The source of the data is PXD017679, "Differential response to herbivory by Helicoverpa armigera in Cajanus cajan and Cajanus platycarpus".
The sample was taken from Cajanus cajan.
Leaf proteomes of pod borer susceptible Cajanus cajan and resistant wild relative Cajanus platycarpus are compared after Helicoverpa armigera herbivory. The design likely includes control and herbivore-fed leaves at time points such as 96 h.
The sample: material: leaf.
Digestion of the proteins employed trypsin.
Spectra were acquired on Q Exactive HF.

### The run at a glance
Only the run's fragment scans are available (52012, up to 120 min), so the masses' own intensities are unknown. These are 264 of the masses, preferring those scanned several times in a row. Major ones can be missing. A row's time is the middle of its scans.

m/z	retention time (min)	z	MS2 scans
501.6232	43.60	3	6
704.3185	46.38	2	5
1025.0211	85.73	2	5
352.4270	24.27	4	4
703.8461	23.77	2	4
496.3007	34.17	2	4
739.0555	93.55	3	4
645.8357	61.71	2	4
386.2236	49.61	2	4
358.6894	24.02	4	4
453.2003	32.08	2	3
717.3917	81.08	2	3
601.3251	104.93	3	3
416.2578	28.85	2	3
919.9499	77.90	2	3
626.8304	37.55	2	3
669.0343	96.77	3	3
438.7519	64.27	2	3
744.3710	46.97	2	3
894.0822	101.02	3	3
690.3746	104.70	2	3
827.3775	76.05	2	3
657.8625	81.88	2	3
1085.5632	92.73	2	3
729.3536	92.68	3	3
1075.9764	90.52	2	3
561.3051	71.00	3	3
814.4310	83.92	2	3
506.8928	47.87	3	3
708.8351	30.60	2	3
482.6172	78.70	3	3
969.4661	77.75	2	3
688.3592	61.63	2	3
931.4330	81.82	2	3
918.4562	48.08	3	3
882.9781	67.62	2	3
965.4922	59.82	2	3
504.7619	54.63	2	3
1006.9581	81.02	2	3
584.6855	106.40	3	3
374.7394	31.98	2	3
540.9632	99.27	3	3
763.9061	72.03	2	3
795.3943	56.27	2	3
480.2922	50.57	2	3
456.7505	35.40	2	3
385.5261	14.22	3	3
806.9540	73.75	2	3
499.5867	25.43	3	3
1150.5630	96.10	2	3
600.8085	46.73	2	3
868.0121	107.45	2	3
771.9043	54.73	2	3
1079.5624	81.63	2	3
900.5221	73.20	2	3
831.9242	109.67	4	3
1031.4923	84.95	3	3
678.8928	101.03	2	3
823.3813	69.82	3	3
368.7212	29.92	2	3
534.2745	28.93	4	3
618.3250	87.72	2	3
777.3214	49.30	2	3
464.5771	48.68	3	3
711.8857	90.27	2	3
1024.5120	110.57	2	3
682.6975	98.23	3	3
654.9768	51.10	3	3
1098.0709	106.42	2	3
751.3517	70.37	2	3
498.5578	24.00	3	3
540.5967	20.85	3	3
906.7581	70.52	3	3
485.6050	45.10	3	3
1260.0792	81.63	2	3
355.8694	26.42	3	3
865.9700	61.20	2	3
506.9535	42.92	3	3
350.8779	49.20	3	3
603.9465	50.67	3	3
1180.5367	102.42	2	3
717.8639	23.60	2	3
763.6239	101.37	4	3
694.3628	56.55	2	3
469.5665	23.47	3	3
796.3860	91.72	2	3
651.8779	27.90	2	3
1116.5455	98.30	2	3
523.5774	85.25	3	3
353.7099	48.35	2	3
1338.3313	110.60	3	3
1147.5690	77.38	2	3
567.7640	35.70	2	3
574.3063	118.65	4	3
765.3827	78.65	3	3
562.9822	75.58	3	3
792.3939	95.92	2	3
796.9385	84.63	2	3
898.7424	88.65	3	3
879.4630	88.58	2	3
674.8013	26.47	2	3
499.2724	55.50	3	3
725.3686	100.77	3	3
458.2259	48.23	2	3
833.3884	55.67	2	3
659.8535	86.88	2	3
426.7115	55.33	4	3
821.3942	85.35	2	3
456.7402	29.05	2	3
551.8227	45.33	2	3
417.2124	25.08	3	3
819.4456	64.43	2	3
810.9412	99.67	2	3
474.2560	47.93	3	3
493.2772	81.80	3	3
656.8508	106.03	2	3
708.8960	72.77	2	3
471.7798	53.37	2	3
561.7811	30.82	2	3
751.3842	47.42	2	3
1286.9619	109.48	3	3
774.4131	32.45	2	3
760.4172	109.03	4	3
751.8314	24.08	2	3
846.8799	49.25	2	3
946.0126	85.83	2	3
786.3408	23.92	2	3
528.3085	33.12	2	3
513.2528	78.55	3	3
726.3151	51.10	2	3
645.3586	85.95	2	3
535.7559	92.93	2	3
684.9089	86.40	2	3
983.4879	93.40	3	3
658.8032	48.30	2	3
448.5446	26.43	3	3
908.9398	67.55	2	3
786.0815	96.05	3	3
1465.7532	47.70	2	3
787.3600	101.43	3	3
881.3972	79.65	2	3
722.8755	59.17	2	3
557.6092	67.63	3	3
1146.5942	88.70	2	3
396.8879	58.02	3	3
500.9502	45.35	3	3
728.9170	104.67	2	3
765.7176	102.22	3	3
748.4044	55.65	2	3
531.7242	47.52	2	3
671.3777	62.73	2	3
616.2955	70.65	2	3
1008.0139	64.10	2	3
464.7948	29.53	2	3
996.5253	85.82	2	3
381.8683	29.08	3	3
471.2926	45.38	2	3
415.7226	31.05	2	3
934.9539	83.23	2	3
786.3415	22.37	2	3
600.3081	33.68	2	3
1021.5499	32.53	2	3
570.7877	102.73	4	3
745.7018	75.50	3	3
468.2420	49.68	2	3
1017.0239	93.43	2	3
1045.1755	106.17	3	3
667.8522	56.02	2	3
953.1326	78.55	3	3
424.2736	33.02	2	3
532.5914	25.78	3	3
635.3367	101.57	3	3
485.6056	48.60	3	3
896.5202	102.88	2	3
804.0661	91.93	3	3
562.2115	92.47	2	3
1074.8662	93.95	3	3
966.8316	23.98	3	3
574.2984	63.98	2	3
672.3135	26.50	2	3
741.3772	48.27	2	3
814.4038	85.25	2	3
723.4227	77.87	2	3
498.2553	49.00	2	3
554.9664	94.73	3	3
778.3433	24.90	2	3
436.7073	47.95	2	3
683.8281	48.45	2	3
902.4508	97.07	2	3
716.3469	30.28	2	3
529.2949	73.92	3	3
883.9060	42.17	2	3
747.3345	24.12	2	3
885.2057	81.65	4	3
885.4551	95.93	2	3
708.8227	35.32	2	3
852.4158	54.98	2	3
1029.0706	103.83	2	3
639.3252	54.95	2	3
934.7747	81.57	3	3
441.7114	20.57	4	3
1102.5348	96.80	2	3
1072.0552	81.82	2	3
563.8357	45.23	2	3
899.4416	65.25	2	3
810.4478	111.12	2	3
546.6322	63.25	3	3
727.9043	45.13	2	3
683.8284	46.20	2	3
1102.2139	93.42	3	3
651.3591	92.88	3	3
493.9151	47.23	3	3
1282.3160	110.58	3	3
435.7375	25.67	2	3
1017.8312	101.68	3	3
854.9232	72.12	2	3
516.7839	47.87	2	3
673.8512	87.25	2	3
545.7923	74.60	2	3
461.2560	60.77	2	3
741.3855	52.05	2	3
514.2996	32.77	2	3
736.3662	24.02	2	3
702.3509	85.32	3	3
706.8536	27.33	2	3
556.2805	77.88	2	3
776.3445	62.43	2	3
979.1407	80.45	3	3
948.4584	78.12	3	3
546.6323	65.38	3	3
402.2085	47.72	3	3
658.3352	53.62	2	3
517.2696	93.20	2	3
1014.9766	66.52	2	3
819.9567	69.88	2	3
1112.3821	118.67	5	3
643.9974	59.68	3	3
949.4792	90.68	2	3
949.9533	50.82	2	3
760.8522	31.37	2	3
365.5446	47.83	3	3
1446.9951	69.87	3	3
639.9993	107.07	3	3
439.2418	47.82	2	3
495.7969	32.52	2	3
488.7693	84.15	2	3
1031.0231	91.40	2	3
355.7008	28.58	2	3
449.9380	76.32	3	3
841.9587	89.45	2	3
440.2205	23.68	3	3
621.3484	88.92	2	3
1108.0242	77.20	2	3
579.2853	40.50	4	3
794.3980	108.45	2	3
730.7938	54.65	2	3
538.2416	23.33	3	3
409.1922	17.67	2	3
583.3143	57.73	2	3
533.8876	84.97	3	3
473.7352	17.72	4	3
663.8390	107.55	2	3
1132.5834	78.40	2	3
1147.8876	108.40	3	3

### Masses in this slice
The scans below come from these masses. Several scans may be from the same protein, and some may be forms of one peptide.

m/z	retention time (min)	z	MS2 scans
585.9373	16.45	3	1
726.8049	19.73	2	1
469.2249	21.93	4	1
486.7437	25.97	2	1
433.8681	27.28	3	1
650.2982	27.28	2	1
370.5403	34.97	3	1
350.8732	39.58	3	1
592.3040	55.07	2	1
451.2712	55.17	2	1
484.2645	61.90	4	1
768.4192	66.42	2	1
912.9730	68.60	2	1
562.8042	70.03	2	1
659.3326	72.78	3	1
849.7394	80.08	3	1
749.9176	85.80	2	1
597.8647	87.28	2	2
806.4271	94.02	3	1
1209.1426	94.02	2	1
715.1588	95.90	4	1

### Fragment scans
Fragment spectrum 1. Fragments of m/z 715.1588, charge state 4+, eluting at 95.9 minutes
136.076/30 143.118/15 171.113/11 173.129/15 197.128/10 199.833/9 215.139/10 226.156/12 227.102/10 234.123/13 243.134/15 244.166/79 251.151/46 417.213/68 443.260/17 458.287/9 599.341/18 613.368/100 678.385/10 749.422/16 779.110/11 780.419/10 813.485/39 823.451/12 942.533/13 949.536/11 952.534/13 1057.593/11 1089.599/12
Interpretation: EIKEVIELPIKHPELFESLGIAQPK [strong, 90%]
Source protein: 26S protease regulatory subunit 8 (KK1_000035, A0A151SGB8)
Interpreted peaks:
136.076/30[?] 143.118/15[int(LG-CO)] 171.113/11[int(LG)] 173.129/15[?] 197.128/10[?] 199.833/9[?] 215.139/10[a2] 226.156/12[y2-H2O] 227.102/10[int(PE)] 234.123/13[?] 243.134/15[b2] 244.166/79[y2] 251.151/46[?] 417.213/68[?] 443.260/17[y4] 458.287/9[?] 599.341/18[b5] 613.368/100[y6] 678.385/10[?] 749.422/16[?] 779.110/11[?] 780.419/10[?] 813.485/39[y8] 823.451/12[b7-H2O] 942.533/13[y9] 949.536/11[b16-H2O++] 952.534/13[y17++] 1057.593/11[b18-H2O++] 1089.599/12[y10]

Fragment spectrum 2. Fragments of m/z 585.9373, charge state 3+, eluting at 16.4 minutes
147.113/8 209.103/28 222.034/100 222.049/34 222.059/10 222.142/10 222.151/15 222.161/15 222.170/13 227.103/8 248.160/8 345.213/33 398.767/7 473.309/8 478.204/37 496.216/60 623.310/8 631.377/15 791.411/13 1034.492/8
Interpretation: HAESAPEENC(+57.02)SAKPTK [very strong, 99%]
Source protein: 26S protease regulatory subunit 8 (KK1_000035, A0A151SGB8)
Interpreted peaks:
147.113/8[y1] 209.103/28[b2] 222.034/100[?] 222.049/34[?] 222.059/10[?] 222.142/10[?] 222.151/15[?] 222.161/15[?] 222.170/13[?] 227.103/8[int(PE)] 248.160/8[y2] 345.213/33[y3] 398.767/7[?] 473.309/8[y4] 478.204/37[b5-H2O] 496.216/60[b5] 623.310/8[?] 631.377/15[y6] 791.411/13[y7] 1034.492/8[y9]

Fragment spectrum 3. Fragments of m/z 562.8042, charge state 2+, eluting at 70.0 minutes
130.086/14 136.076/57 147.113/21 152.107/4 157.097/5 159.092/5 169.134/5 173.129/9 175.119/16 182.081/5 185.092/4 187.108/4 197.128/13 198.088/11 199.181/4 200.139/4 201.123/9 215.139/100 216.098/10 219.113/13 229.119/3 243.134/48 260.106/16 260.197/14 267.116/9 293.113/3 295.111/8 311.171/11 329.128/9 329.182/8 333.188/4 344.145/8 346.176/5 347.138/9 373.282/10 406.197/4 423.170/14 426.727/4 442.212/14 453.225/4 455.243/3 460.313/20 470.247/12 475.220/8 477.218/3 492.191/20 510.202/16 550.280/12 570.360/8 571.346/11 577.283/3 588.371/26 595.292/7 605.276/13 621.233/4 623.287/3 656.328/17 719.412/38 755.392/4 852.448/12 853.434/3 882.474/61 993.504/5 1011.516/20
Interpretation: LEYMQSIIK [very strong, 99%]
Source protein: Cytochrome P450 82A4 (KK1_033107, A0A151RRZ9)
Interpreted peaks:
130.086/14[y1-NH3] 136.076/57[imm(Y)] 147.113/21[y1] 152.107/4[?] 157.097/5[?] 159.092/5[?] 169.134/5[?] 173.129/9[int(SI-CO)] 175.119/16[?] 182.081/5[?] 185.092/4[?] 187.108/4[?] 197.128/13[?] 198.088/11[int(QS-H2O)] 199.181/4[?] 200.139/4[?] 201.123/9[int(SI)] 215.139/100[a2] 216.098/10[int(QS)] 219.113/13[?] 229.119/3[?] 243.134/48[b2] 260.106/16[int(MQ)] 260.197/14[y2] 267.116/9[int(YM-CO)] 293.113/3[int(EY)] 295.111/8[int(YM)] 311.171/11[int(QSI-H2O)] 329.128/9[int(MQS-H2O)] 329.182/8[int(QSI)] 333.188/4[?] 344.145/8[?] 346.176/5[?] 347.138/9[int(MQS)] 373.282/10[y3] 406.197/4[b3] 423.170/14[int(YMQ)] 426.727/4[?] 442.212/14[?] 453.225/4[?] 455.243/3[?] 460.313/20[y4] 470.247/12[?] 475.220/8[?] 477.218/3[?] 492.191/20[?] 510.202/16[int(YMQS)] 550.280/12[?] 570.360/8[y5-H2O] 571.346/11[y5-NH3] 577.283/3[?] 588.371/26[y5] 595.292/7[?] 605.276/13[?] 621.233/4[?] 623.287/3[?] 656.328/17[?] 719.412/38[y6] 755.392/4[?] 852.448/12[?] 853.434/3[?] 882.474/61[y7] 993.504/5[y8-H2O] 1011.516/20[y8]

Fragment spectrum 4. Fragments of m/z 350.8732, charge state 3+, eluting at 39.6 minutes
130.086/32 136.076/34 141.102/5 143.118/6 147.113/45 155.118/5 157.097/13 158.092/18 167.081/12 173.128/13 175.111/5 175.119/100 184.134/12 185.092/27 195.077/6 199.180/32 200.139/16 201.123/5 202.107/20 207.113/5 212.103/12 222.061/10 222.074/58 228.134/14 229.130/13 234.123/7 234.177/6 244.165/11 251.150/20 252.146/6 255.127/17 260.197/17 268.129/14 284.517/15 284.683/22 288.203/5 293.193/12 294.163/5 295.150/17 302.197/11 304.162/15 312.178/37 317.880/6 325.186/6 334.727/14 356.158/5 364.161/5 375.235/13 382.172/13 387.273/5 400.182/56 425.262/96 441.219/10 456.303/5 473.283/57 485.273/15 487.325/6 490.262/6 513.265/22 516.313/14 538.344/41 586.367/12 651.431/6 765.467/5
Interpretation: PSTNIIIHR [very strong, 99%]
Source protein: Polygalacturonase (KK1_010990, A0A151TXH5)
Interpreted peaks:
130.086/32[?] 136.076/34[?] 141.102/5[?] 143.118/6[?] 147.113/45[?] 155.118/5[?] 157.097/13[a2] 158.092/18[y1-NH3] 167.081/12[b2-H2O] 173.128/13[?] 175.111/5[?] 175.119/100[y1] 184.134/12[?] 185.092/27[b2] 195.077/6[?] 199.180/32[?] 200.139/16[int(NI-CO)] 201.123/5[?] 202.107/20[?] 207.113/5[?] 212.103/12[?] 222.061/10[?] 222.074/58[?] 228.134/14[int(NI)] 229.130/13[?] 234.123/7[?] 234.177/6[?] 244.165/11[?] 251.150/20[int(IH)] 252.146/6[?] 255.127/17[?] 260.197/17[?] 268.129/14[b3-H2O] 284.517/15[?] 284.683/22[?] 288.203/5[?] 293.193/12[?] 294.163/5[?] 295.150/17[y2-NH3] 302.197/11[?] 304.162/15[?] 312.178/37[y2] 317.880/6[?] 325.186/6[?] 334.727/14[?] 356.158/5[?] 364.161/5[?] 375.235/13[?] 382.172/13[b4-H2O] 387.273/5[?] 400.182/56[b4] 425.262/96[y3] 441.219/10[?] 456.303/5[?] 473.283/57[?] 485.273/15[a5] 487.325/6[?] 490.262/6[?] 513.265/22[b5] 516.313/14[?] 538.344/41[y4] 586.367/12[?] 651.431/6[y5] 765.467/5[y6]

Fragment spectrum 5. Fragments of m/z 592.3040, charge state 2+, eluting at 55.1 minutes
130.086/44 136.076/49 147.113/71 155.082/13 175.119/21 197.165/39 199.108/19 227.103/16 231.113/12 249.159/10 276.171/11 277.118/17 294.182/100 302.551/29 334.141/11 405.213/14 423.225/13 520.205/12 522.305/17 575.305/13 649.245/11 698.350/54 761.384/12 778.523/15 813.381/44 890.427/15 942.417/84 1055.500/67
Interpretation: KLEDAGFEFK [very strong, 99%]
Source protein: Dihydroflavonol-4-reductase (KK1_018895, A0A151TB68)
Interpreted peaks:
130.086/44[y1-NH3] 136.076/49[?] 147.113/71[y1] 155.082/13[?] 175.119/21[?] 197.165/39[?] 199.108/19[?] 227.103/16[?] 231.113/12[?] 249.159/10[?] 276.171/11[y2-H2O] 277.118/17[int(FE)] 294.182/100[y2] 302.551/29[?] 334.141/11[int(GFE)] 405.213/14[y3-H2O] 423.225/13[y3] 520.205/12[?] 522.305/17[?] 575.305/13[?] 649.245/11[?] 698.350/54[y6] 761.384/12[b7] 778.523/15[?] 813.381/44[y7] 890.427/15[b8] 942.417/84[y8] 1055.500/67[y9]

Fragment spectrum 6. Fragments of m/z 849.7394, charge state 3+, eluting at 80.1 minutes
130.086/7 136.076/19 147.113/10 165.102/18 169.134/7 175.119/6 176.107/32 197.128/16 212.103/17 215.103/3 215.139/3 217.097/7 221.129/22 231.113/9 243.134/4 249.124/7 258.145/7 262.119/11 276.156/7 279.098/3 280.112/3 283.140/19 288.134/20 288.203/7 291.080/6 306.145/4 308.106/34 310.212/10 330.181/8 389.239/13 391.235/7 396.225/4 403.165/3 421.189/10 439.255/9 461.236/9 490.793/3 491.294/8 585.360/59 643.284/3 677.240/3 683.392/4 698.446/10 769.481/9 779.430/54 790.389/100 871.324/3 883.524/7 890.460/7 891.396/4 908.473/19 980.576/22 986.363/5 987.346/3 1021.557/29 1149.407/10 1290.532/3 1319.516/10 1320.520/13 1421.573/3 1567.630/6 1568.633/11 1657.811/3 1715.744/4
Interpretation: FTGLYGDHPDDAYDPNALPVIEK [very strong, 99%]
Source protein: Polygalacturonase (KK1_010990, A0A151TXH5)
Interpreted peaks:
130.086/7[y1-NH3] 136.076/19[imm(Y)] 147.113/10[y1] 165.102/18[?] 169.134/7[?] 175.119/6[?] 176.107/32[?] 197.128/16[?] 212.103/17[?] 215.103/3[?] 215.139/3[?] 217.097/7[?] 221.129/22[a2] 231.113/9[b2-H2O] 243.134/4[?] 249.124/7[b2] 258.145/7[y2-H2O] 262.119/11[?] 276.156/7[y2] 279.098/3[?] 280.112/3[?] 283.140/19[int(PNA)] 288.134/20[b3-H2O] 288.203/7[?] 291.080/6[?] 306.145/4[b3] 308.106/34[?] 310.212/10[int(LPV)] 330.181/8[?] 389.239/13[y3] 391.235/7[?] 396.225/4[int(PNAL)] 403.165/3[?] 421.189/10[?] 439.255/9[int(PVIE)] 461.236/9[?] 490.793/3[y9++] 491.294/8[?] 585.360/59[y5] 643.284/3[?] 677.240/3[int(PDDAYD)] 683.392/4[?] 698.446/10[y6] 769.481/9[y7] 779.430/54[?] 790.389/100[?] 871.324/3[?] 883.524/7[y8] 890.460/7[?] 891.396/4[b8] 908.473/19[?] 980.576/22[y9] 986.363/5[?] 987.346/3[?] 1021.557/29[?] 1149.407/10[?] 1290.532/3[?] 1319.516/10[?] 1320.520/13[?] 1421.573/3[?] 1567.630/6[b14] 1568.633/11[b14 isotope] 1657.811/3[?] 1715.744/4[?]

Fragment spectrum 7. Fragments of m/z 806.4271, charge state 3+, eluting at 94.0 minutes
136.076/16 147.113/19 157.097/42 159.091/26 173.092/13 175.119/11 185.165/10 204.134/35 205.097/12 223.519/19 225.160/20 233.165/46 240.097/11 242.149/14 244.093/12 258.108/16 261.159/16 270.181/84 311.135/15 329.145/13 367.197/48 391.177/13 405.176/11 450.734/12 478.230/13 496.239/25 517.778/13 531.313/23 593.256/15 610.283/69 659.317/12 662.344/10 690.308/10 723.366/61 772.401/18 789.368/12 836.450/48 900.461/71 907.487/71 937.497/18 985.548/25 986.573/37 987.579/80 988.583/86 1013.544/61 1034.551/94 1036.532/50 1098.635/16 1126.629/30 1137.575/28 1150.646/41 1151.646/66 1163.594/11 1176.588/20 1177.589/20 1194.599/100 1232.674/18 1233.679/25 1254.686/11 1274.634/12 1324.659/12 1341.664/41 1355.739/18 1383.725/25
Interpretation: MLREELQLLQEPGSYVGEVVK [very strong, 99%]
Source protein: 26S protease regulatory subunit 8 (KK1_000035, A0A151SGB8)
Interpreted peaks:
136.076/16[imm(Y)] 147.113/19[y1] 157.097/42[?] 159.091/26[?] 173.092/13[?] 175.119/11[?] 185.165/10[?] 204.134/35[?] 205.097/12[?] 223.519/19[?] 225.160/20[?] 233.165/46[?] 240.097/11[?] 242.149/14[?] 244.093/12[?] 258.108/16[?] 261.159/16[?] 270.181/84[?] 311.135/15[?] 329.145/13[?] 367.197/48[?] 391.177/13[?] 405.176/11[int(PGSY)] 450.734/12[b7++] 478.230/13[?] 496.239/25[?] 517.778/13[y10++] 531.313/23[y5] 593.256/15[?] 610.283/69[?] 659.317/12[b5] 662.344/10[?] 690.308/10[?] 723.366/61[?] 772.401/18[b6] 789.368/12[?] 836.450/48[?] 900.461/71[b7] 907.487/71[?] 937.497/18[y9] 985.548/25[a8] 986.573/37[?] 987.579/80[?] 988.583/86[?] 1013.544/61[b8] 1034.551/94[y10] 1036.532/50[?] 1098.635/16[a9] 1126.629/30[b9] 1137.575/28[?] 1150.646/41[?] 1151.646/66[?] 1163.594/11[y11] 1176.588/20[?] 1177.589/20[?] 1194.599/100[?] 1232.674/18[?] 1233.679/25[?] 1254.686/11[b10] 1274.634/12[y12-NH3] 1324.659/12[?] 1341.664/41[?] 1355.739/18[a11] 1383.725/25[b11]
Probably co-isolated: GVLFGTEALLNEYGK, charge 2, m/z 805.93; its peaks: 157.097 b2, 204.134 y2, 270.181 b3, 367.197 y3, 496.239 y4, 610.283 y5, 723.366 y6, 836.450 y7, 907.487 y8, 1036.532 y9, 1137.575 y10, 1194.599 y11, 1341.664 y12

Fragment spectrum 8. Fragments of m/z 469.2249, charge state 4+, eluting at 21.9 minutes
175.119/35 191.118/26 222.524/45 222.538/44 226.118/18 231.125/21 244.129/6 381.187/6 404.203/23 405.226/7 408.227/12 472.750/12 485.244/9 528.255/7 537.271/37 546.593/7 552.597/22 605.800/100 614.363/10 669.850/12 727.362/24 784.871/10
Interpretation: FASDDKHEENEQIRR [very strong, 99%]
Source protein: Cytochrome P450 82A4 (KK1_033107, A0A151RRZ9)
Interpreted peaks:
175.119/35[y1] 191.118/26[a2] 222.524/45[?] 222.538/44[?] 226.118/18[?] 231.125/21[?] 244.129/6[int(DK)] 381.187/6[int(DKH)] 404.203/23[y9+++] 405.226/7[?] 408.227/12[y6++] 472.750/12[y7++] 485.244/9[y11+++] 528.255/7[?] 537.271/37[y8++] 546.593/7[?] 552.597/22[y13+++] 605.800/100[y9++] 614.363/10[?] 669.850/12[y10++] 727.362/24[y11++] 784.871/10[y12++]

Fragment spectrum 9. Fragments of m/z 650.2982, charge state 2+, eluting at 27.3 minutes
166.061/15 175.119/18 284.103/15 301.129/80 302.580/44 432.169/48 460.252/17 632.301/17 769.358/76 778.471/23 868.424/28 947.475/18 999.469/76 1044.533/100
Interpretation: YHMVHGDDVAR [very strong, 99%]
Source protein: Dihydroflavonol-4-reductase (KK1_018895, A0A151TB68)
Interpreted peaks:
166.061/15[?] 175.119/18[y1] 284.103/15[?] 301.129/80[b2] 302.580/44[?] 432.169/48[b3] 460.252/17[y4] 632.301/17[y6] 769.358/76[y7] 778.471/23[?] 868.424/28[y8] 947.475/18[?] 999.469/76[y9] 1044.533/100[?]

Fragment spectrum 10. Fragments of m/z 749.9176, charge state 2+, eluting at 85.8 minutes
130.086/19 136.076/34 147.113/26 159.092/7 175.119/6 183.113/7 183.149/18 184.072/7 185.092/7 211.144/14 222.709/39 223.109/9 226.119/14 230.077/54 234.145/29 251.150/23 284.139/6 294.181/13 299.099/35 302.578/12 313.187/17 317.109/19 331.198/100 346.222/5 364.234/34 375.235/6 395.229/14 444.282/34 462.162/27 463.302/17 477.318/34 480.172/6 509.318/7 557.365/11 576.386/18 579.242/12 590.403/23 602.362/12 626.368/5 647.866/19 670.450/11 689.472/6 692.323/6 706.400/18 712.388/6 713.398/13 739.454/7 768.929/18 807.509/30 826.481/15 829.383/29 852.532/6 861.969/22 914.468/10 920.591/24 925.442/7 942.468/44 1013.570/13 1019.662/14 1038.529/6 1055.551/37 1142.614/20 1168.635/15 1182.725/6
Interpretation: NDSYVLHLILPSK [very strong, 99%]
Source protein: 26S protease regulatory subunit 8 (KK1_000035, A0A151SGB8)
Interpreted peaks:
130.086/19[y1-NH3] 136.076/34[imm(Y)] 147.113/26[y1] 159.092/7[?] 175.119/6[?] 183.113/7[?] 183.149/18[int(LP-CO)] 184.072/7[?] 185.092/7[int(PS)] 211.144/14[int(LP)] 222.709/39[?] 223.109/9[?] 226.119/14[?] 230.077/54[b2] 234.145/29[y2] 251.150/23[int(LH)] 284.139/6[?] 294.181/13[?] 299.099/35[b3-H2O] 302.578/12[?] 313.187/17[y3-H2O] 317.109/19[b3] 331.198/100[y3] 346.222/5[?] 364.234/34[int(LHL)] 375.235/6[?] 395.229/14[?] 444.282/34[y4] 462.162/27[b4-H2O] 463.302/17[int(VLHL)] 477.318/34[int(LHLI)] 480.172/6[b4] 509.318/7[?] 557.365/11[y5] 576.386/18[?] 579.242/12[b5] 590.403/23[?] 602.362/12[?] 626.368/5[?] 647.866/19[?] 670.450/11[y6] 689.472/6[?] 692.323/6[b6] 706.400/18[?] 712.388/6[?] 713.398/13[?] 739.454/7[?] 768.929/18[?] 807.509/30[y7] 826.481/15[?] 829.383/29[b7] 852.532/6[?] 861.969/22[?] 914.468/10[a8] 920.591/24[y8] 925.442/7[b8-NH3] 942.468/44[b8] 1013.570/13[?] 1019.662/14[y9] 1038.529/6[b9-NH3] 1055.551/37[b9] 1142.614/20[?] 1168.635/15[b10] 1182.725/6[y10]

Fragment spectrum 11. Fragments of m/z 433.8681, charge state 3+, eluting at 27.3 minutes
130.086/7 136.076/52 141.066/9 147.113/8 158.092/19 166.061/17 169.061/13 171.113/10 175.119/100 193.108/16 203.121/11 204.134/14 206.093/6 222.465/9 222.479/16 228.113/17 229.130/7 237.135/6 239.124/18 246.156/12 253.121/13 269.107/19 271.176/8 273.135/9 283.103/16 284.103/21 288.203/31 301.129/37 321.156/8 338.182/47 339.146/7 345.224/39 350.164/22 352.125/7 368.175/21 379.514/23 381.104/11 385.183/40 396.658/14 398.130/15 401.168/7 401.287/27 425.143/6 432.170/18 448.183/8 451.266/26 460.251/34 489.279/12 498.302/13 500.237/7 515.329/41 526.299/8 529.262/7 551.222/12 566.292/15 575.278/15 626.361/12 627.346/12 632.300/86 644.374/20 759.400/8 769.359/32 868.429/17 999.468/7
The same neutral mass as scan 9, at another charge and at about the same time. The peaks in common include scan 9's b2, b3, y1, y4, y6, y7, y8 and y9.
Interpretation: YHMVHGDDVAR [very strong, 99%]
Source protein: Dihydroflavonol-4-reductase (KK1_018895, A0A151TB68)
Interpreted peaks:
130.086/7[?] 136.076/52[imm(Y)] 141.066/9[?] 147.113/8[?] 158.092/19[y1-NH3] 166.061/17[?] 169.061/13[?] 171.113/10[int(VA)] 175.119/100[y1] 193.108/16[?] 203.121/11[?] 204.134/14[?] 206.093/6[?] 222.465/9[?] 222.479/16[?] 228.113/17[?] 229.130/7[y2-NH3] 237.135/6[int(VH)] 239.124/18[?] 246.156/12[y2] 253.121/13[?] 269.107/19[int(HM)] 271.176/8[?] 273.135/9[a2] 283.103/16[?] 284.103/21[?] 288.203/31[?] 301.129/37[b2] 321.156/8[?] 338.182/47[?] 339.146/7[?] 345.224/39[y3] 350.164/22[?] 352.125/7[?] 368.175/21[int(HMV)] 379.514/23[y10+++] 381.104/11[?] 385.183/40[y7++] 396.658/14[?] 398.130/15[?] 401.168/7[int(DDVA)] 401.287/27[?] 425.143/6[int(HGDD)] 432.170/18[b3] 448.183/8[?] 451.266/26[?] 460.251/34[y4] 489.279/12[?] 498.302/13[?] 500.237/7[y9++] 515.329/41[?] 526.299/8[?] 529.262/7[?] 551.222/12[?] 566.292/15[?] 575.278/15[y5] 626.361/12[?] 627.346/12[?] 632.300/86[y6] 644.374/20[?] 759.400/8[?] 769.359/32[y7] 868.429/17[y8] 999.468/7[y9]
Probably co-isolated: KKPTSDENLLR, charge 3, m/z 434.25; its peaks: 288.203 y2, 401.287 y3, 515.329 y4, 644.374 y5, 759.400 y6

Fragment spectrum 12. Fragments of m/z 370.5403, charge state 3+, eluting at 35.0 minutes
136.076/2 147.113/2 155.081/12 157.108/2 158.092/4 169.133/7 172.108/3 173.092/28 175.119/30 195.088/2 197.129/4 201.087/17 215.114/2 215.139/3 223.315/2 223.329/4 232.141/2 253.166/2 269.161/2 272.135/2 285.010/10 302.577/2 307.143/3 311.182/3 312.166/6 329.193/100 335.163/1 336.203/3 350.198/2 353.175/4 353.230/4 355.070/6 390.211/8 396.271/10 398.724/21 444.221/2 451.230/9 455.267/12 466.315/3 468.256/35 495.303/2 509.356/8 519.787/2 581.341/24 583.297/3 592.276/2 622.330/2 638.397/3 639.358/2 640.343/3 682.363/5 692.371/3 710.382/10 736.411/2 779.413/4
Interpretation: AEIPVRDPGR [very strong, 99%]
Source protein: 26S protease regulatory subunit 8 (KK1_000035, A0A151SGB8)
Interpreted peaks:
136.076/2[?] 147.113/2[?] 155.081/12[int(PG)] 157.108/2[y1-H2O] 158.092/4[y1-NH3] 169.133/7[int(PV-CO)] 172.108/3[?] 173.092/28[a2] 175.119/30[y1] 195.088/2[?] 197.129/4[int(PV)] 201.087/17[b2] 215.114/2[y2-NH3] 215.139/3[?] 223.315/2[?] 223.329/4[?] 232.141/2[y2] 253.166/2[?] 269.161/2[?] 272.135/2[int(RD)] 285.010/10[?] 302.577/2[?] 307.143/3[?] 311.182/3[y3-H2O] 312.166/6[y3-NH3] 329.193/100[y3] 335.163/1[?] 336.203/3[?] 350.198/2[y6++] 353.175/4[?] 353.230/4[int(PVR)] 355.070/6[?] 390.211/8[y7-NH3++] 396.271/10[?] 398.724/21[y7++] 444.221/2[y4] 451.230/9[?] 455.267/12[y8++] 466.315/3[int(IPVR)] 468.256/35[int(PVRD)] 495.303/2[?] 509.356/8[?] 519.787/2[y9++] 581.341/24[?] 583.297/3[y5-NH3] 592.276/2[?] 622.330/2[int(PVRDPG)] 638.397/3[?] 639.358/2[?] 640.343/3[?] 682.363/5[y6-NH3] 692.371/3[?] 710.382/10[?] 736.411/2[?] 779.413/4[y7-NH3]

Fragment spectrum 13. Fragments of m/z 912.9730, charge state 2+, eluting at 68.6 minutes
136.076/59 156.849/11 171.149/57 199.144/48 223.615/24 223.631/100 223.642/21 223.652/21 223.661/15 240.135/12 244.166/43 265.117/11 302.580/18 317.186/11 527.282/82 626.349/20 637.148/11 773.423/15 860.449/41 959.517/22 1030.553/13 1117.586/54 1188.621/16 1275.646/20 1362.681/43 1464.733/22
Interpretation: VVYTSSASAVSFVGPEPK [very strong, 99%]
Source protein: Dihydroflavonol-4-reductase (KK1_018895, A0A151TB68)
Interpreted peaks:
136.076/59[imm(Y)] 156.849/11[?] 171.149/57[a2] 199.144/48[b2] 223.615/24[?] 223.631/100[?] 223.642/21[?] 223.652/21[?] 223.661/15[?] 240.135/12[?] 244.166/43[y2] 265.117/11[int(YT)] 302.580/18[?] 317.186/11[?] 527.282/82[y5] 626.349/20[y6] 637.148/11[?] 773.423/15[y7] 860.449/41[y8] 959.517/22[y9] 1030.553/13[y10] 1117.586/54[y11] 1188.621/16[y12] 1275.646/20[y13] 1362.681/43[y14] 1464.733/22[?]

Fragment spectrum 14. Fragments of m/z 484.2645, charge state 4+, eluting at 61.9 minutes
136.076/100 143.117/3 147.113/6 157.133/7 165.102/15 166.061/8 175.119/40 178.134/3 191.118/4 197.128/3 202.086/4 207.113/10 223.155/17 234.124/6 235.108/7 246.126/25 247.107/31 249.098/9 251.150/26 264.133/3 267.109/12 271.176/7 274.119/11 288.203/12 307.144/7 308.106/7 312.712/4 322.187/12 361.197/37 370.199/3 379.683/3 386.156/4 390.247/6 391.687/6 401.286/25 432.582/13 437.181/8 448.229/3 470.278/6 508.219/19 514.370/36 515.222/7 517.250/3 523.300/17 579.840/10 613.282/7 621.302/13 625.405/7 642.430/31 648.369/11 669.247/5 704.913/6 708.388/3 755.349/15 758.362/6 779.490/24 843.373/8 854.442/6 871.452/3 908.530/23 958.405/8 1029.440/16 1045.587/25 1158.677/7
Interpretation: QYYALHIHEHQLLLR [very strong, 99%]
Source protein: 26S protease regulatory subunit 8 (KK1_000035, A0A151SGB8)
Interpreted peaks:
136.076/100[imm(Y)] 143.117/3[?] 147.113/6[?] 157.133/7[?] 165.102/15[?] 166.061/8[?] 175.119/40[y1] 178.134/3[?] 191.118/4[?] 197.128/3[?] 202.086/4[?] 207.113/10[int(YA-CO)] 223.155/17[int(LH-CO)] 234.124/6[?] 235.108/7[int(YA)] 246.126/25[?] 247.107/31[?] 249.098/9[int(HE-H2O)] 251.150/26[int(LH)] 264.133/3[a2] 267.109/12[int(HE)] 271.176/7[y2-NH3] 274.119/11[b2-H2O] 288.203/12[y2] 307.144/7[?] 308.106/7[?] 312.712/4[?] 322.187/12[int(ALH)] 361.197/37[?] 370.199/3[?] 379.683/3[b6-H2O++] 386.156/4[?] 390.247/6[y6++] 391.687/6[?] 401.286/25[y3] 432.582/13[y10+++] 437.181/8[b3-H2O] 448.229/3[?] 470.278/6[y11+++] 508.219/19[b4-H2O] 514.370/36[y4] 515.222/7[?] 517.250/3[int(HIHE)] 523.300/17[y8++] 579.840/10[y9++] 613.282/7[?] 621.302/13[b5-H2O] 625.405/7[y5-NH3] 642.430/31[y5] 648.369/11[y10++] 669.247/5[?] 704.913/6[y11++] 708.388/3[?] 755.349/15[?] 758.362/6[b6-H2O] 779.490/24[y6] 843.373/8[?] 854.442/6[?] 871.452/3[b7-H2O] 908.530/23[y7] 958.405/8[?] 1029.440/16[?] 1045.587/25[y8] 1158.677/7[y9]

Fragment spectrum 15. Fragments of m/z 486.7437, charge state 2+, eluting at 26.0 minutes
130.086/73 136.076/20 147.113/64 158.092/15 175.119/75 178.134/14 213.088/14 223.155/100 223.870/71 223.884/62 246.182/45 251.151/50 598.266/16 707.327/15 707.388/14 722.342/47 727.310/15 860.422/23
Interpretation: HLMESEVK [moderate, 80%]
Source protein: Cytochrome P450 82A4 (KK1_033107, A0A151RRZ9), if the peptide is right
Interpreted peaks:
130.086/73[y1-NH3] 136.076/20[?] 147.113/64[y1] 158.092/15[?] 175.119/75[?] 178.134/14[?] 213.088/14[?] 223.155/100[a2] 223.870/71[?] 223.884/62[?] 246.182/45[y2] 251.151/50[b2] 598.266/16[b5] 707.327/15[?] 707.388/14[?] 722.342/47[y6] 727.310/15[b6] 860.422/23[?]

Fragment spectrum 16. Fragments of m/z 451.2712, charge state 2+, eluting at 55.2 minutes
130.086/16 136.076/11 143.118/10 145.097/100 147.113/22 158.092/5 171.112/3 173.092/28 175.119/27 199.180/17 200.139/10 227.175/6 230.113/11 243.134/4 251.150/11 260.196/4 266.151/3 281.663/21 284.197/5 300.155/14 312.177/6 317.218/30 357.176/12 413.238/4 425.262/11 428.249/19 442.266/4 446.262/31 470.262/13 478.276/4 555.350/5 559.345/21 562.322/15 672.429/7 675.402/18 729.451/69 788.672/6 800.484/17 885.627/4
Interpretation: TAGLIEGIK [very strong, 99%]
Source protein: Polygalacturonase (KK1_010990, A0A151TXH5)
Interpreted peaks:
130.086/16[y1-NH3] 136.076/11[?] 143.118/10[int(GL-CO)] 145.097/100[a2] 147.113/22[y1] 158.092/5[?] 171.112/3[int(GL)] 173.092/28[b2] 175.119/27[?] 199.180/17[int(LI-CO)] 200.139/10[?] 227.175/6[int(LI)] 230.113/11[b3] 243.134/4[int(IE)] 251.150/11[?] 260.196/4[y2] 266.151/3[?] 281.663/21[?] 284.197/5[int(GLI)] 300.155/14[int(IEG)] 312.177/6[?] 317.218/30[y3] 357.176/12[?] 413.238/4[int(GLIE)] 425.262/11[?] 428.249/19[y4-H2O] 442.266/4[precursor-H2O++] 446.262/31[y4] 470.262/13[?] 478.276/4[?] 555.350/5[?] 559.345/21[y5] 562.322/15[?] 672.429/7[y6] 675.402/18[?] 729.451/69[y7] 788.672/6[?] 800.484/17[y8] 885.627/4[?]

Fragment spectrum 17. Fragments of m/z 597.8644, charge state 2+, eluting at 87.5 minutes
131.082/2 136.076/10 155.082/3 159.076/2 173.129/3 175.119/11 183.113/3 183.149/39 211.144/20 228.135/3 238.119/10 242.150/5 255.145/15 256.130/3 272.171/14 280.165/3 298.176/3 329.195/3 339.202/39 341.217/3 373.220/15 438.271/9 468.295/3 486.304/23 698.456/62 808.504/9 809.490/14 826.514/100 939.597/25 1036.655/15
Interpretation: ASPLQVILTPR [very strong, 99%]
Source protein: Cytochrome P450 82A4 (KK1_033107, A0A151RRZ9)
Interpreted peaks:
131.082/2[a2] 136.076/10[?] 155.082/3[?] 159.076/2[b2] 173.129/3[?] 175.119/11[y1] 183.113/3[?] 183.149/39[int(PL-CO)] 211.144/20[int(PL)] 228.135/3[a3] 238.119/10[b3-H2O] 242.150/5[int(LQ)] 255.145/15[y2-NH3] 256.130/3[b3] 272.171/14[y2] 280.165/3[int(SPL-H2O)] 298.176/3[int(SPL)] 329.195/3[?] 339.202/39[int(PLQ)] 341.217/3[y6-NH3++] 373.220/15[y3] 438.271/9[int(PLQV)] 468.295/3[y4-H2O] 486.304/23[y4] 698.456/62[y6] 808.504/9[y7-H2O] 809.490/14[y7-NH3] 826.514/100[y7] 939.597/25[y8] 1036.655/15[y9]

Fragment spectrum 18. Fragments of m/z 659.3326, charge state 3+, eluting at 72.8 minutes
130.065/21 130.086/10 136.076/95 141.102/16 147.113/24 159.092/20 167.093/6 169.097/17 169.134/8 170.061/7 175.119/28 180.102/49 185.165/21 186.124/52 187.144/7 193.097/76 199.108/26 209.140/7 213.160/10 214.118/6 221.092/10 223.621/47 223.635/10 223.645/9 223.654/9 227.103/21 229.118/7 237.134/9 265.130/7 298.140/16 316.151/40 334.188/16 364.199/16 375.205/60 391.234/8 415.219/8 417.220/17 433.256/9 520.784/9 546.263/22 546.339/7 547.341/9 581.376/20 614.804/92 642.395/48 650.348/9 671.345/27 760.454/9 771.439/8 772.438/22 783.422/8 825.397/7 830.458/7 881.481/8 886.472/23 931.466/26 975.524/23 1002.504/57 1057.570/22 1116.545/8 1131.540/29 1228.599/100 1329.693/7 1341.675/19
Interpretation: GYSDLVLPEAC(+57.02)EPLKER [very strong, 99%]
Source protein: Polygalacturonase (KK1_010990, A0A151TXH5)
Interpreted peaks:
130.065/21[?] 130.086/10[?] 136.076/95[imm(Y)] 141.102/16[?] 147.113/24[?] 159.092/20[?] 167.093/6[?] 169.097/17[?] 169.134/8[?] 170.061/7[?] 175.119/28[y1] 180.102/49[?] 185.165/21[int(LV-CO)] 186.124/52[?] 187.144/7[?] 193.097/76[a2] 199.108/26[int(PE-CO)] 209.140/7[?] 213.160/10[int(LV)] 214.118/6[?] 221.092/10[b2] 223.621/47[?] 223.635/10[?] 223.645/9[?] 223.654/9[?] 227.103/21[int(PE)] 229.118/7[int(DL)] 237.134/9[?] 265.130/7[?] 298.140/16[int(PEA)] 316.151/40[int(SDL)] 334.188/16[?] 364.199/16[?] 375.205/60[?] 391.234/8[?] 415.219/8[int(SDLV)] 417.220/17[?] 433.256/9[?] 520.784/9[?] 546.263/22[?] 546.339/7[?] 547.341/9[?] 581.376/20[?] 614.804/92[y10++] 642.395/48[y5] 650.348/9[?] 671.345/27[y11++] 760.454/9[?] 771.439/8[y6] 772.438/22[?] 783.422/8[?] 825.397/7[?] 830.458/7[?] 881.481/8[?] 886.472/23[?] 931.466/26[y7] 975.524/23[?] 1002.504/57[y8] 1057.570/22[?] 1116.545/8[?] 1131.540/29[y9] 1228.599/100[y10] 1329.693/7[?] 1341.675/19[y11]

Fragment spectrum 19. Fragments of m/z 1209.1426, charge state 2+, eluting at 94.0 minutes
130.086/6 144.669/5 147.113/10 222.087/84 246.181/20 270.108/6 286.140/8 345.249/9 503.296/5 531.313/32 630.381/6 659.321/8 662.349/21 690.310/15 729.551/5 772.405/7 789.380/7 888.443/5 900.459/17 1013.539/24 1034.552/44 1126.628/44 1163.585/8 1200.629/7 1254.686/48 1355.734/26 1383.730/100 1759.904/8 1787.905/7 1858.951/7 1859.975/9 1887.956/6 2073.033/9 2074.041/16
Same neutral mass as scan 7, in a different charge state and at about the same time. The peaks in common include that scan's b8, b9, b10, b11, y1, y5, y10 and y11.
Interpretation: MLREELQLLQEPGSYVGEVVK [very strong, 99%]
Source protein: 26S protease regulatory subunit 8 (KK1_000035, A0A151SGB8)
Interpreted peaks:
130.086/6[y1-NH3] 144.669/5[?] 147.113/10[y1] 222.087/84[?] 246.181/20[y2] 270.108/6[?] 286.140/8[int(VGE)] 345.249/9[y3] 503.296/5[?] 531.313/32[y5] 630.381/6[y6] 659.321/8[b5] 662.349/21[?] 690.310/15[?] 729.551/5[?] 772.405/7[b6] 789.380/7[?] 888.443/5[?] 900.459/17[b7] 1013.539/24[b8] 1034.552/44[y10] 1126.628/44[b9] 1163.585/8[y11] 1200.629/7[precursor-NH3++] 1254.686/48[b10] 1355.734/26[a11] 1383.730/100[b11] 1759.904/8[a15] 1787.905/7[b15] 1858.951/7[?] 1859.975/9[?] 1887.956/6[?] 2073.033/9[b18] 2074.041/16[b18 isotope]

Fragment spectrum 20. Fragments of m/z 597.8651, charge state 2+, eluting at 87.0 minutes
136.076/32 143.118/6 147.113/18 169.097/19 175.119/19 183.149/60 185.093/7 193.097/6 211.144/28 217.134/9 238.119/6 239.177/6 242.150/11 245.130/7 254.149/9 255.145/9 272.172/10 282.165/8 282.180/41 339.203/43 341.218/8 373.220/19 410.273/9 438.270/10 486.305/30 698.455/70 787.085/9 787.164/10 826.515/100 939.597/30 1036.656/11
The same precursor as scan 17. Recurring here: that scan's y1, y2, y3, y4, y6, y7, y8 and y9.
Interpretation: ASPLQVILTPR [very strong, 99%]
Source protein: Cytochrome P450 82A4 (KK1_033107, A0A151RRZ9)
Interpreted peaks:
136.076/32[?] 143.118/6[?] 147.113/18[?] 169.097/19[?] 175.119/19[y1] 183.149/60[int(PL-CO)] 185.093/7[int(SP)] 193.097/6[?] 211.144/28[int(PL)] 217.134/9[?] 238.119/6[b3-H2O] 239.177/6[?] 242.150/11[int(LQ)] 245.130/7[?] 254.149/9[?] 255.145/9[y2-NH3] 272.172/10[y2] 282.165/8[?] 282.180/41[?] 339.203/43[int(PLQ)] 341.218/8[y6-NH3++] 373.220/19[y3] 410.273/9[?] 438.270/10[int(PLQV)] 486.305/30[y4] 698.455/70[y6] 787.085/9[?] 787.164/10[?] 826.515/100[y7] 939.597/30[y8] 1036.656/11[y9]

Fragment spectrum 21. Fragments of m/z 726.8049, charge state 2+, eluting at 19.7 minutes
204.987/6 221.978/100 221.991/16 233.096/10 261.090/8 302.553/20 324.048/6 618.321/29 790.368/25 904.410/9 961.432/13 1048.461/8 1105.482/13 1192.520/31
Interpretation: MESGSGNGDSEVQR [very strong, 99%]
Source protein: 26S protease regulatory subunit 8 (KK1_000035, A0A151SGB8)
Interpreted peaks:
204.987/6[?] 221.978/100[?] 221.991/16[?] 233.096/10[a2] 261.090/8[b2] 302.553/20[?] 324.048/6[?] 618.321/29[y5] 790.368/25[y7] 904.410/9[y8] 961.432/13[y9] 1048.461/8[y10] 1105.482/13[y11] 1192.520/31[y12]

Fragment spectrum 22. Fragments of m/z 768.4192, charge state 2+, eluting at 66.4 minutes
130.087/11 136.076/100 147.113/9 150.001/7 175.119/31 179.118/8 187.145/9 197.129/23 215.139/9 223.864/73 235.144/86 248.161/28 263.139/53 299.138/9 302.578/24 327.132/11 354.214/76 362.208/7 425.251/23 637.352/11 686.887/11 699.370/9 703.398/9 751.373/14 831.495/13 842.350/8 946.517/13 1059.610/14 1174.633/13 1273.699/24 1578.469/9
Interpretation: YVVDIDKNIDITK [very strong, 99%]
Source protein: 26S protease regulatory subunit 8 (KK1_000035, A0A151SGB8)
Interpreted peaks:
130.087/11[y1-NH3] 136.076/100[imm(Y)] 147.113/9[y1] 150.001/7[?] 175.119/31[?] 179.118/8[?] 187.145/9[int(IT-CO)] 197.129/23[int(IT-H2O)] 215.139/9[int(IT)] 223.864/73[?] 235.144/86[a2] 248.161/28[y2] 263.139/53[b2] 299.138/9[?] 302.578/24[?] 327.132/11[?] 354.214/76[?] 362.208/7[b3] 425.251/23[?] 637.352/11[y11++] 686.887/11[y12++] 699.370/9[?] 703.398/9[y6] 751.373/14[?] 831.495/13[y7] 842.350/8[?] 946.517/13[y8] 1059.610/14[y9] 1174.633/13[y10] 1273.699/24[y11] 1578.469/9[?]

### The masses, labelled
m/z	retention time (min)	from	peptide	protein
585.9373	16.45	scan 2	HAESAPEENC(+57.02)SAKPTK	26S protease regulatory subunit 8 (A0A151SGB8)
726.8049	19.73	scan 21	MESGSGNGDSEVQR	26S protease regulatory subunit 8 (A0A151SGB8)
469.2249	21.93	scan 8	FASDDKHEENEQIRR	Cytochrome P450 82A4 (A0A151RRZ9)
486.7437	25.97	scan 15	HLMESEVK (uncertain)	Cytochrome P450 82A4 (A0A151RRZ9), if the peptide is right
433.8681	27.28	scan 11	YHMVHGDDVAR	Dihydroflavonol-4-reductase (A0A151TB68)
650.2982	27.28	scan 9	YHMVHGDDVAR	Dihydroflavonol-4-reductase (A0A151TB68)
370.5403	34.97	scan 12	AEIPVRDPGR	26S protease regulatory subunit 8 (A0A151SGB8)
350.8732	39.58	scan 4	PSTNIIIHR	Polygalacturonase (A0A151TXH5)
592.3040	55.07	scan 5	KLEDAGFEFK	Dihydroflavonol-4-reductase (A0A151TB68)
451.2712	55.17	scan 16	TAGLIEGIK	Polygalacturonase (A0A151TXH5)
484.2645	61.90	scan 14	QYYALHIHEHQLLLR	26S protease regulatory subunit 8 (A0A151SGB8)
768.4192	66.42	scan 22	YVVDIDKNIDITK	26S protease regulatory subunit 8 (A0A151SGB8)
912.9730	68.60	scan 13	VVYTSSASAVSFVGPEPK	Dihydroflavonol-4-reductase (A0A151TB68)
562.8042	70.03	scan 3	LEYMQSIIK	Cytochrome P450 82A4 (A0A151RRZ9)
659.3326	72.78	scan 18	GYSDLVLPEAC(+57.02)EPLKER	Polygalacturonase (A0A151TXH5)
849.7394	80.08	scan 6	FTGLYGDHPDDAYDPNALPVIEK	Polygalacturonase (A0A151TXH5)
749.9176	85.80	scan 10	NDSYVLHLILPSK	26S protease regulatory subunit 8 (A0A151SGB8)
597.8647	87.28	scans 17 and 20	ASPLQVILTPR	Cytochrome P450 82A4 (A0A151RRZ9)
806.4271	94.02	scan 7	MLREELQLLQEPGSYVGEVVK	26S protease regulatory subunit 8 (A0A151SGB8)
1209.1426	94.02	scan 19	MLREELQLLQEPGSYVGEVVK	26S protease regulatory subunit 8 (A0A151SGB8)
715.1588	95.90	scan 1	EIKEVIELPIKHPELFESLGIAQPK	26S protease regulatory subunit 8 (A0A151SGB8)

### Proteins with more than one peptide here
- Scans 1, 2, 7, 10, 12, 14, 19, 21 and 22: 8 peptides of 26S protease regulatory subunit 8 (KK1_000035, A0A151SGB8). These scans cover residues 10-25, 32-46, 68-88, 105-117, 128-140, 170-194, 269-282 and 514-523 of its 560 residues.
- Scans 3, 8, 17 and 20: 3 peptides of Cytochrome P450 82A4 (KK1_033107, A0A151RRZ9). These scans cover residues 200-214, 362-370 and 499-509 of its 518 residues. Scan 15 may belong here too.
- Scans 4, 6, 16 and 18: 4 peptides of Polygalacturonase (KK1_010990, A0A151TXH5). These scans cover residues 267-275, 344-366, 379-387 and 416-432 of its 463 residues.
- Scans 5, 9, 11 and 13: 3 peptides of Dihydroflavonol-4-reductase (KK1_018895, A0A151TB68). These scans cover residues 124-141, 227-237 and 299-308 of its 328 residues.